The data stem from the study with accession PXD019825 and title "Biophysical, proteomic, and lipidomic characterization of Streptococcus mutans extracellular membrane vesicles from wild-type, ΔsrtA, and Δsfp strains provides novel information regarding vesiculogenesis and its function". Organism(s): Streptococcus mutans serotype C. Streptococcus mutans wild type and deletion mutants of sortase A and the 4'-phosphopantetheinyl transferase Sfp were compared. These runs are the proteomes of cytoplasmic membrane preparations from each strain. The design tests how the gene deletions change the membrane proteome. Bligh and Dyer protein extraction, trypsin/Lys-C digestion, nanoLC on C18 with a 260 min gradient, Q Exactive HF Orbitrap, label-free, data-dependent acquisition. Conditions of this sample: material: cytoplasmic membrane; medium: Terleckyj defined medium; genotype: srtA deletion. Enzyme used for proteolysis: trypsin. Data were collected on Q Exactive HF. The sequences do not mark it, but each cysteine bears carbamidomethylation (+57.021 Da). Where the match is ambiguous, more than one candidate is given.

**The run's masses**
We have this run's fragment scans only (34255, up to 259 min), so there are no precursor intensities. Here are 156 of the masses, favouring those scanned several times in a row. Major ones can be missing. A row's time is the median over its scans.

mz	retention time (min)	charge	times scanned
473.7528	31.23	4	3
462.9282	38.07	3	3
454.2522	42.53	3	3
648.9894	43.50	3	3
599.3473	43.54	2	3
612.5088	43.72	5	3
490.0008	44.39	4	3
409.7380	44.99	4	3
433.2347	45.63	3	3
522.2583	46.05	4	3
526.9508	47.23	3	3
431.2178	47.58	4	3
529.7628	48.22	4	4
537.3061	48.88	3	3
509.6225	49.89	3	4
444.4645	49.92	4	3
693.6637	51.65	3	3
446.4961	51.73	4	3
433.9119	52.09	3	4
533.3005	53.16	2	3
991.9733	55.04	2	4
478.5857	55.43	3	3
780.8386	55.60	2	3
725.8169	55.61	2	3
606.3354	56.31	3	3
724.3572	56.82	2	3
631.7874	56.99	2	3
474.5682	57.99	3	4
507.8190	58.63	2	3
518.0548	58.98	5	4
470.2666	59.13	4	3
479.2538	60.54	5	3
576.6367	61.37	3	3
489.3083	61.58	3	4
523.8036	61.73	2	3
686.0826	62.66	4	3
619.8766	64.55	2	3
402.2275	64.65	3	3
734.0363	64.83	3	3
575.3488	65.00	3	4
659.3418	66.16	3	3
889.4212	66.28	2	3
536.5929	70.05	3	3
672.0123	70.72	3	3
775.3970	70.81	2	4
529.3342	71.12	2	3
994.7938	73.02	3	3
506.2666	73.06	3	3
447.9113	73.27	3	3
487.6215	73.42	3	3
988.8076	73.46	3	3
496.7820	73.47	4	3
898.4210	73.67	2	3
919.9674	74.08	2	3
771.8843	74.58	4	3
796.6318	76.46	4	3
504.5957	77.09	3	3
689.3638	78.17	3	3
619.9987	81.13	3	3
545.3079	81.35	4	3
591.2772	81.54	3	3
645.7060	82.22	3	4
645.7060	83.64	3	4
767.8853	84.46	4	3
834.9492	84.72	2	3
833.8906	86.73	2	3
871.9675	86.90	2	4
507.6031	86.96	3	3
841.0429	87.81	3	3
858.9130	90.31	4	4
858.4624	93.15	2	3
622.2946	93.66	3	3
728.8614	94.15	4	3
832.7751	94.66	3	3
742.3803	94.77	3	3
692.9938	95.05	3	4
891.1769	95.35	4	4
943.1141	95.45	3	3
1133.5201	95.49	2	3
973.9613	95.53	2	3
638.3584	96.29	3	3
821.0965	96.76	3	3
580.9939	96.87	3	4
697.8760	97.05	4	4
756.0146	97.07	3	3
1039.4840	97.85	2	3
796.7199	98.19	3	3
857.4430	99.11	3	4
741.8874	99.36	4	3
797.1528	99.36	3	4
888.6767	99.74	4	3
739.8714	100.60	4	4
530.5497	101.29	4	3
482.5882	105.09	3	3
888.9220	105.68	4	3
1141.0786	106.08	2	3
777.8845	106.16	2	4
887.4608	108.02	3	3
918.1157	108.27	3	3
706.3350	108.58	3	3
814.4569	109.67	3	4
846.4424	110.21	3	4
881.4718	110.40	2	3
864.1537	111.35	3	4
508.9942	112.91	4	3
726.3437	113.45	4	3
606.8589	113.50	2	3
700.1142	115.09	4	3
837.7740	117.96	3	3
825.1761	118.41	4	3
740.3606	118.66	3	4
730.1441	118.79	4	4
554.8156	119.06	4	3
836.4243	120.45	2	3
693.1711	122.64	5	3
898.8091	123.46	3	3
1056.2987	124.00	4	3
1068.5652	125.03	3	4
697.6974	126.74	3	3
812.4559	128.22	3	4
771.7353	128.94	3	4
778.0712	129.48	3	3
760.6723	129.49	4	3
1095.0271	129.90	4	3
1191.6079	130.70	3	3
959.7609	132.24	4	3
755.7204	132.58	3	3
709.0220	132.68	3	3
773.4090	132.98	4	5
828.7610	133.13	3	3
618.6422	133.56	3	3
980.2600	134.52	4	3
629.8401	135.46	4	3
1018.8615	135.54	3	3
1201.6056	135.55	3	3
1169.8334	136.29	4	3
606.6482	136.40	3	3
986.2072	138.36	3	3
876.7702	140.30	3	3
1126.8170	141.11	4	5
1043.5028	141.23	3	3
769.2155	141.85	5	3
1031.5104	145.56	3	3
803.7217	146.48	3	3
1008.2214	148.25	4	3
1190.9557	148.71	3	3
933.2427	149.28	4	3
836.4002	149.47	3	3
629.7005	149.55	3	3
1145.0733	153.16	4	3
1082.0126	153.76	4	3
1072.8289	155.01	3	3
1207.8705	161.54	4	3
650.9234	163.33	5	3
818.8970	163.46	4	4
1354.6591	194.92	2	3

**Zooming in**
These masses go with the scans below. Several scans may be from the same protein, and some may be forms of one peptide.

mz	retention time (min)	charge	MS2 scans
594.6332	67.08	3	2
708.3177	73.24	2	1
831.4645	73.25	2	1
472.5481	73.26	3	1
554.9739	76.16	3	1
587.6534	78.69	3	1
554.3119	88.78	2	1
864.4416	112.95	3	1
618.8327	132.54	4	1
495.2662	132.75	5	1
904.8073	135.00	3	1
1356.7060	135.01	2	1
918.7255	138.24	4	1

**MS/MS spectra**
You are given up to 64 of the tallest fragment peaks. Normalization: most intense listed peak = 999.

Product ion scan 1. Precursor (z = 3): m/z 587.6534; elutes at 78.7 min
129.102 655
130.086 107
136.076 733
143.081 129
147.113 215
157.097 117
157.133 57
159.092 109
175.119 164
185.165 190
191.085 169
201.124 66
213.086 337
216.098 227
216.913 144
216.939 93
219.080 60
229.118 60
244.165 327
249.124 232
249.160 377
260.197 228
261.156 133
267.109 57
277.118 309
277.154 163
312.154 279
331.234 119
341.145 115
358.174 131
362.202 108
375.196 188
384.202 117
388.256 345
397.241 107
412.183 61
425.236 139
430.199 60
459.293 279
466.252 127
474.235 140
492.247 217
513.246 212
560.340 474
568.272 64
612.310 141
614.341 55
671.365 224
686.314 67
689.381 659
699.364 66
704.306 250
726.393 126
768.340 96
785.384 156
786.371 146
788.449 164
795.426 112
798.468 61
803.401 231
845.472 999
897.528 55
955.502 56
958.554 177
Explained peaks: 147.113 [y1], 260.197 [y2], 331.234 [y3], 388.256 [y4], 459.293 [y5], 560.340 [y6], 689.381 [y7], 788.449 [y8], 845.472 [y9], 958.554 [y10], 277.154 [b2], 492.247 [b4], 803.401 [b7], 129.102 [y1-H2O], 130.086 [y1-NH3], 671.365 [y7-H2O], 474.235 [b4-H2O], 686.314 [b6-H2O], 785.384 [b7-H2O], 786.371 [b7-NH3], 249.160 [a2], 157.097 [internal-GV], 201.124 [internal-VE-CO], 213.086 [internal-PD], 216.098 [internal-TN], 229.118 [internal-VE], 312.154 [internal-PDV], 136.076 [imm(Y)]
Hits:
- LYTNPDVIGVETAGALK (0.99)
Source protein: Glycerol-3-phosphate dehydrogenase [NAD(P)+] (gpsA, Q93D83)

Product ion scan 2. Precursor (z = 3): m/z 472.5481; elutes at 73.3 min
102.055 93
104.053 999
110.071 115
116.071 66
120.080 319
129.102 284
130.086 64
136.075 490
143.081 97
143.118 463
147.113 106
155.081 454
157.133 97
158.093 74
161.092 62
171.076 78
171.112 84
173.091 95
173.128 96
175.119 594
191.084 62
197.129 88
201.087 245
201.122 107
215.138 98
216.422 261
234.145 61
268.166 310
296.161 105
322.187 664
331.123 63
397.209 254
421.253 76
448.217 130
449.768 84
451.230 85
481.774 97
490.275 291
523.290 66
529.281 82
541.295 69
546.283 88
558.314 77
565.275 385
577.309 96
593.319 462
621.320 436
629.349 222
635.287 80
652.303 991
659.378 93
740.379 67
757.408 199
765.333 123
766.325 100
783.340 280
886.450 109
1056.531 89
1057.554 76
Explained peaks: 175.119 [y1], 322.187 [y2], 451.230 [y3], 565.275 [y4], 652.303 [y5], 783.340 [y6], 201.087 [b2], 158.093 [y1-NH3], 765.333 [y6-H2O], 766.325 [y6-NH3], 296.161 [b3-H2O], 397.209 [b4-H2O], 102.055 [a1], 173.091 [a2], 197.129 [internal-IT-H2O], 215.138 [internal-IT], 331.123 [internal-SNE], 104.053 [imm(M)], 120.080 [imm(F)]
Hits:
- EAITSMMSNEFR (0.99)
Source protein: Glycerol-3-phosphate dehydrogenase [NAD(P)+] (gpsA, Q93D83)

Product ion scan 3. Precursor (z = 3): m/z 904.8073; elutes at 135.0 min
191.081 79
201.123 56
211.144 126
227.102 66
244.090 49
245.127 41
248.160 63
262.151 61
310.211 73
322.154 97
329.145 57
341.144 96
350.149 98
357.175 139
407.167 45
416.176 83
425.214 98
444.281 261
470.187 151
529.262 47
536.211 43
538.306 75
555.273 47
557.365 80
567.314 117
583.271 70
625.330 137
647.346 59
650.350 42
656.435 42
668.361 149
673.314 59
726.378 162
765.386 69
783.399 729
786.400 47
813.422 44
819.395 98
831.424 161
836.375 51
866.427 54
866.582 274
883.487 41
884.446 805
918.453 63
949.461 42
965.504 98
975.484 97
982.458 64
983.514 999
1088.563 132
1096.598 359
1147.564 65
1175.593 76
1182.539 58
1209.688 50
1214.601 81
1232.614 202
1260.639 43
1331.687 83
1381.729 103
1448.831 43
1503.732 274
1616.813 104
Explained peaks: 262.151 [y2], 425.214 [y3], 625.330 [y5], 726.378 [y6], 783.399 [y7], 884.446 [y8], 983.514 [y9], 1096.598 [y10], 1209.688 [y11], 1381.729 [y13], 357.175 [b4], 567.314 [b6], 668.361 [b7], 831.424 [b8], 918.453 [b9], 975.484 [b10], 1088.563 [b11], 1175.593 [b12], 1232.614 [b13], 1331.687 [b14], 1503.732 [b16], 1616.813 [b17], 245.127 [y2-NH3], 765.386 [y7-H2O], 965.504 [y9-H2O], 650.350 [b7-H2O], 1214.601 [b13-H2O], 201.123 [internal-LS], 211.144 [internal-PL], 329.145 [internal-GVGD], 341.144 [internal-GADP]
Hits:
- LGADPLTYSGLSGVGDLIVTGTSIYSR (0.99)
Source protein: Glycerol-3-phosphate dehydrogenase [NAD(P)+] (gpsA, Q93D83)
Another precursor seems to contribute: YWGEPIPIIHWEDGTSTALPENELPLVLPVTK, 4+, precursor 904.47. Ions: 248.160 [y2], 350.149 [b2], 444.281 [y4], 536.211 [b4], 557.365 [y5], 656.435 [y6], 1448.831 [y13]

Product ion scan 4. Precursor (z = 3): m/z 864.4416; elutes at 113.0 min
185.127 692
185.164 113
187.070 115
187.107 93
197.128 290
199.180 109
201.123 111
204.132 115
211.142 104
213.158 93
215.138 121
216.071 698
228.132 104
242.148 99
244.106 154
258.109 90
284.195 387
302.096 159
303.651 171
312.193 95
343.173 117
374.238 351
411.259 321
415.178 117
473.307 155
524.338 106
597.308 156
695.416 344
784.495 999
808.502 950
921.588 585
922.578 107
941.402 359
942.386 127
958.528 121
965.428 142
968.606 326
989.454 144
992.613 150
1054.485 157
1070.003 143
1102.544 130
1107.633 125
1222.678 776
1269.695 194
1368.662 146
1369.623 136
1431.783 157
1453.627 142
Explained peaks: 597.308 [y5], 941.402 [y8], 1054.485 [y9], 185.127 [b2], 284.195 [b3]
Hits:
- IAVLGPGSWGTALSQVLNDN[+0.9840]GHEVR (0.80)
- IAVLGPGSWGTALSQVLN[+0.9840]DNGHEVR (0.10)
The doubt is over which residue is modified.
Source protein: Glycerol-3-phosphate dehydrogenase [NAD(P)+] (gpsA, Q93D83)

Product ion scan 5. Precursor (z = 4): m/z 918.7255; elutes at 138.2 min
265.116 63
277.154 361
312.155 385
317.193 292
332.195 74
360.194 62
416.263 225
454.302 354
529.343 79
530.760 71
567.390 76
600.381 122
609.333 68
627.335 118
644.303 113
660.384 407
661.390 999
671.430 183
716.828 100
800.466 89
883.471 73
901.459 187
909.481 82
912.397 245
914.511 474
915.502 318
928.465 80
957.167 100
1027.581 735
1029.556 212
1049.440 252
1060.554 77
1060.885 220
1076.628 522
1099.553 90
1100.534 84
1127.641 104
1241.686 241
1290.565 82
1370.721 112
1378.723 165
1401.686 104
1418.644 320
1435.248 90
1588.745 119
Explained peaks: 332.195 [y3], 912.397 [y9], 1049.440 [y10], 1290.565 [y13], 1418.644 [y15], 1588.745 [y17], 1378.723 [y29++], 1435.248 [y30++], 957.167 [y30+++], 1060.885 [y33+++], 277.154 [b2], 1127.641 [b22++], 360.194 [b3-H2O], 312.155 [internal-PDV]
Hits:
- LYTNPDVIGVETAGALKN[+0.9840]IIAVGAGALHGMGYGDNAK (0.45)
- LYTNPDVIGVETAGALKNIIAVGAGALHGMGYGDNAK with an M+1 precursor (0.20)
- LYTN[+0.9840]PDVIGVETAGALKNIIAVGAGALHGMGYGDNAK (0.15)
Source protein: Glycerol-3-phosphate dehydrogenase [NAD(P)+] (gpsA, Q93D83), if the peptide is right

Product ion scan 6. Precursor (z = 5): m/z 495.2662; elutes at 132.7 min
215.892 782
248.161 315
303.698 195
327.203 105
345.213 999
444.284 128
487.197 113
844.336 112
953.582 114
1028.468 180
Explained peaks: 248.161 [y2], 345.213 [y3], 444.284 [y4], 487.197 [b4], 844.336 [b7], 1028.468 [b9], 327.203 [y3-H2O]
Hits:
- AYHDLEDALKDIDAVLFVVPTK (0.90)
Source protein: Glycerol-3-phosphate dehydrogenase [NAD(P)+] (gpsA, Q93D83)

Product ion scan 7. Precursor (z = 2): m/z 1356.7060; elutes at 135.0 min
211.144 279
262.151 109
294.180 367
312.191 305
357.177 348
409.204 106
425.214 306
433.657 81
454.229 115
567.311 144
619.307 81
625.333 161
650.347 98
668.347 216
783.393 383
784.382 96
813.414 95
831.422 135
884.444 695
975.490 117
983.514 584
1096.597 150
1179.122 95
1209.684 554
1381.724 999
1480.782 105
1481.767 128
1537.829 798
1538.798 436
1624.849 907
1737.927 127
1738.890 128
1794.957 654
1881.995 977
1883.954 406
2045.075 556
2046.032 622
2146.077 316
Same neutral mass as scan 3, at another charge and at about the same time. Recurring here: scan 3's y3, y5, y7, y8, y9, y10, y11 and y13.
Explained peaks: 262.151 [y2], 425.214 [y3], 625.333 [y5], 783.393 [y7], 884.444 [y8], 983.514 [y9], 1096.597 [y10], 1209.684 [y11], 1381.724 [y13], 1480.782 [y14], 1537.829 [y15], 1624.849 [y16], 1737.927 [y17], 1794.957 [y18], 1881.995 [y19], 2045.075 [y20], 2146.077 [y21], 357.177 [b4], 454.229 [b5], 567.311 [b6], 831.422 [b8], 975.490 [b10], 650.347 [b7-H2O], 813.414 [b8-H2O], 211.144 [internal-PL], 294.180 [internal-PLT-H2O], 312.191 [internal-PLT], 619.307 [internal-PLTYSG]
Hits:
- LGADPLTYSGLSGVGDLIVTGTSIYSR (0.99)
Source protein: Glycerol-3-phosphate dehydrogenase [NAD(P)+] (gpsA, Q93D83)

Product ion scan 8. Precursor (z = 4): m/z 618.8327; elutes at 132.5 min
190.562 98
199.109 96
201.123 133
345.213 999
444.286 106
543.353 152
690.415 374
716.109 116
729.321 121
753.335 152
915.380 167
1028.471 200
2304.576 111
Same neutral mass as scan 6, in a different charge state and at about the same time. Shared peaks include scan 6's b9, y3 and y4.
Explained peaks: 345.213 [y3], 444.286 [y4], 543.353 [y5], 690.415 [y6], 729.321 [b6], 915.380 [b8], 1028.471 [b9], 199.109 [internal-PT]
Hits:
- AYHDLEDALKDIDAVLFVVPTK (0.90)
Source protein: Glycerol-3-phosphate dehydrogenase [NAD(P)+] (gpsA, Q93D83)

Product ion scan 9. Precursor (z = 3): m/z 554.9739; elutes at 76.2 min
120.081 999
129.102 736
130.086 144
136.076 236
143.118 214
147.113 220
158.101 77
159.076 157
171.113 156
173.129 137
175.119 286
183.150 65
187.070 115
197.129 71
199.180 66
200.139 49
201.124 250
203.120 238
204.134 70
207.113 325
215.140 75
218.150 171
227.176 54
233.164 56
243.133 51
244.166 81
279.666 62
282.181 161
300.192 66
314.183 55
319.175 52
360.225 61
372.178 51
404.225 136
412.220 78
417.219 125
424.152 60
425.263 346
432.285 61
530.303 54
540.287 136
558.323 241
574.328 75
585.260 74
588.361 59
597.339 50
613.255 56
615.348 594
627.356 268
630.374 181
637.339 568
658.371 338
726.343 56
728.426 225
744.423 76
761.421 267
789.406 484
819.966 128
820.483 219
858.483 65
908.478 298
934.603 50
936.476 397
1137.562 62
Explained peaks: 175.119 [y1], 425.263 [y3], 540.287 [y4], 637.339 [y5], 319.175 [y5++], 1137.562 [y9], 201.124 [b2], 300.192 [b3], 282.181 [b3-H2O], 173.129 [a2]
Hits:
- LSVILEEEIPN[+0.9840]HLR (0.98)
Source protein: Glycerol-3-phosphate dehydrogenase [NAD(P)+] (gpsA, Q93D83)

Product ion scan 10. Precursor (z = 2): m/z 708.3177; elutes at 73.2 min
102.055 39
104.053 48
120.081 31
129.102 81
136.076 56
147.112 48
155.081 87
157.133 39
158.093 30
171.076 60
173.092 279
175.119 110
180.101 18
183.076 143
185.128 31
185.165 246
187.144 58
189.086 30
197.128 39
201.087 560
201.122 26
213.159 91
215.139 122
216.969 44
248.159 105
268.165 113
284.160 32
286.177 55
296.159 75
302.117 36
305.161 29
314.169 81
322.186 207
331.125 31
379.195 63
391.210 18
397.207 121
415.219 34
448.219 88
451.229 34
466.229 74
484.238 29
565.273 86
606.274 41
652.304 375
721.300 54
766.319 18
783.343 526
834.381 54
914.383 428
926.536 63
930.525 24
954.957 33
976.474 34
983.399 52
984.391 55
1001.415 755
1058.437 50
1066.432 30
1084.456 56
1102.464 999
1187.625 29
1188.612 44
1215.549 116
Same neutral mass as scan 2, at another charge and at about the same time. Shared peaks include scan 2's b2, y1, y2, y3, y4, y5 and y6.
Explained peaks: 175.119 [y1], 322.186 [y2], 451.229 [y3], 565.273 [y4], 652.304 [y5], 783.343 [y6], 914.383 [y7], 1001.415 [y8], 1102.464 [y9], 1215.549 [y10], 201.087 [b2], 314.169 [b3], 415.219 [b4], 158.093 [y1-NH3], 305.161 [y2-NH3], 766.319 [y6-NH3], 983.399 [y8-H2O], 984.391 [y8-NH3], 1084.456 [y9-H2O], 183.076 [b2-H2O], 296.159 [b3-H2O], 397.207 [b4-H2O], 484.238 [b5-H2O], 102.055 [a1], 173.092 [a2], 286.177 [a3], 157.133 [internal-AI-CO], 171.076 [internal-TS-H2O], 185.128 [internal-AI], 187.144 [internal-IT-CO], 189.086 [internal-TS], 197.128 [internal-IT-H2O], 215.139 [internal-IT], 331.125 [internal-SNE], 104.053 [imm(M)], 120.081 [imm(F)]
Hits:
- EAITSMMSNEFR (0.99)
Source protein: Glycerol-3-phosphate dehydrogenase [NAD(P)+] (gpsA, Q93D83)
Another precursor seems to contribute: VLAYRPMVQEVLDENDTK, 3+, precursor 707.36. Ions: 147.112 [y1], 213.159 [b2], 248.159 [y2], 606.274 [y5], 721.300 [y6], 834.381 [y7], 930.525 [b8], 1187.625 [b10]

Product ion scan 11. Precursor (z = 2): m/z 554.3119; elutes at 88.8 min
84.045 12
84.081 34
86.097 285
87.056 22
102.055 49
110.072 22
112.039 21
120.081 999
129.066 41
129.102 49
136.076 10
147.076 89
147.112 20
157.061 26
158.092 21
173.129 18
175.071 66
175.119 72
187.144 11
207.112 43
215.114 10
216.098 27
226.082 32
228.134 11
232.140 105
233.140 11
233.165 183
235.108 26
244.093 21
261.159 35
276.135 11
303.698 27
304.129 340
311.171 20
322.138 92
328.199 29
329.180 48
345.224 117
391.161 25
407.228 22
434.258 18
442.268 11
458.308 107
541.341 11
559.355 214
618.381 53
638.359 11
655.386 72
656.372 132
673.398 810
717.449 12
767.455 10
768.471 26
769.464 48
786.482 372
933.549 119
Explained peaks: 175.119 [y1], 232.140 [y2], 345.224 [y3], 458.308 [y4], 559.355 [y5], 673.398 [y6], 786.482 [y7], 933.549 [y8], 175.071 [b2], 322.138 [b3], 158.092 [y1-NH3], 215.114 [y2-NH3], 328.199 [y3-NH3], 541.341 [y5-H2O], 655.386 [y6-H2O], 656.372 [y6-NH3], 768.471 [y7-H2O], 157.061 [b2-H2O], 304.129 [b3-H2O], 147.076 [a2], 207.112 [internal-SF-CO], 216.098 [internal-NT], 228.134 [internal-IN], 233.165 [internal-FI-CO], 235.108 [internal-SF], 261.159 [internal-FI], 311.171 [internal-INT-H2O], 329.180 [internal-INT], 442.268 [internal-INTL], 86.097 [imm(L/I)], 87.056 [imm(N)], 120.081 [imm(F)]
Hits:
- SSFINTLLGR (0.99)
Source protein: Probable GTP-binding protein EngB (engB, Q8DUH9)

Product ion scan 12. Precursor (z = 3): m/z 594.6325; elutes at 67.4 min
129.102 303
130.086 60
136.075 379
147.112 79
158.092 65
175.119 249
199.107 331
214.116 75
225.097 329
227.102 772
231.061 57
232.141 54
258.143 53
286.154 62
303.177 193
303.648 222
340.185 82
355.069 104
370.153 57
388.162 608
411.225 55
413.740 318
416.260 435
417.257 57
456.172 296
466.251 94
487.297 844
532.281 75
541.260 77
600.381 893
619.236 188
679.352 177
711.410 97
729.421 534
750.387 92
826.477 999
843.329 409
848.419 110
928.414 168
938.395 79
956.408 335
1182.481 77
Explained peaks: 175.119 [y1], 232.141 [y2], 303.177 [y3], 416.260 [y4], 487.297 [y5], 600.381 [y6], 729.421 [y7], 826.477 [y8], 413.740 [y8++], 225.097 [b2], 388.162 [b3], 843.329 [b7], 956.408 [b8], 158.092 [y1-NH3], 286.154 [y3-NH3], 711.410 [y7-H2O], 370.153 [b3-H2O], 938.395 [b8-H2O], 928.414 [a8], 199.107 [internal-PE-CO], 227.102 [internal-PE], 231.061 [internal-DD], 340.185 [internal-LPE], 411.225 [internal-PEIA], 456.172 [internal-PQDD], 136.075 [imm(Y)]
Hits:
- SHYPQDDLPEIALAGR (0.99)
Source protein: Probable GTP-binding protein EngB (engB, Q8DUH9)

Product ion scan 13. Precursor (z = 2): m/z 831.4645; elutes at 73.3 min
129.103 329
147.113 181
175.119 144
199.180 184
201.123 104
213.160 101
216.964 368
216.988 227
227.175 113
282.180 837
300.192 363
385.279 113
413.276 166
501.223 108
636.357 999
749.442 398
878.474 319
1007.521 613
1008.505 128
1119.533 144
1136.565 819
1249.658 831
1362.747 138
Compared with scan 9, this peptide measures about 0.99 Da lighter. Shared peaks include that scan's b2, b3 and y1. Shifted by that mass: scan 9's y5 to 636.357, y9 to 1136.565.
Explained peaks: 175.119 [y1], 636.357 [y5], 749.442 [y6], 1007.521 [y8], 1136.565 [y9], 1249.658 [y10], 1362.747 [y11], 201.123 [b2], 300.192 [b3], 413.276 [b4], 1119.533 [y9-NH3], 282.180 [b3-H2O], 385.279 [a4], 199.180 [internal-IL-CO], 213.160 [internal-VI], 227.175 [internal-IL], 501.223 [internal-LEEE]
Hits:
- LSVILEEEIPNHLR (0.99)
Source protein: Glycerol-3-phosphate dehydrogenase [NAD(P)+] (gpsA, Q93D83)

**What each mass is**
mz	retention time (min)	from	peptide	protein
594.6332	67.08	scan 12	SHYPQDDLPEIALAGR	engB
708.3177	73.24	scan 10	EAITSMMSNEFR	gpsA
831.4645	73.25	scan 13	LSVILEEEIPNHLR	gpsA
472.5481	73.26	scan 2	EAITSMMSNEFR	gpsA
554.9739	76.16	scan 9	LSVILEEEIPN[+0.9840]HLR	gpsA
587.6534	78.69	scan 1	LYTNPDVIGVETAGALK	gpsA
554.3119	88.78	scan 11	SSFINTLLGR	engB
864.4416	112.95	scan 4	IAVLGPGSWGTALSQVLNDN[+0.9840]GHEVR (site uncertain)	gpsA
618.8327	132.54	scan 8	AYHDLEDALKDIDAVLFVVPTK	gpsA
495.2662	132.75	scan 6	AYHDLEDALKDIDAVLFVVPTK	gpsA
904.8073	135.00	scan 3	LGADPLTYSGLSGVGDLIVTGTSIYSR	gpsA
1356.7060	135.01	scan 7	LGADPLTYSGLSGVGDLIVTGTSIYSR	gpsA
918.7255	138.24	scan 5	LYTNPDVIGVETAGALKN[+0.9840]IIAVGAGALHGMGYGDNAK (only a guess)	gpsA, if the peptide is right

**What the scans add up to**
- Scans 1, 2, 3, 4, 6, 7, 8, 9, 10 and 13: 6 peptides of Glycerol-3-phosphate dehydrogenase [NAD(P)+] (gpsA, Q93D83). These scans cover residues 6-30, 63-84, 118-131, 178-194, 232-258 and 321-332 of its 339 residues. Scan 5 may belong here too.
- Scans 11 and 12: 2 peptides of Probable GTP-binding protein EngB (engB, Q8DUH9). These scans cover residues 20-35 and 41-50 of its 197 residues.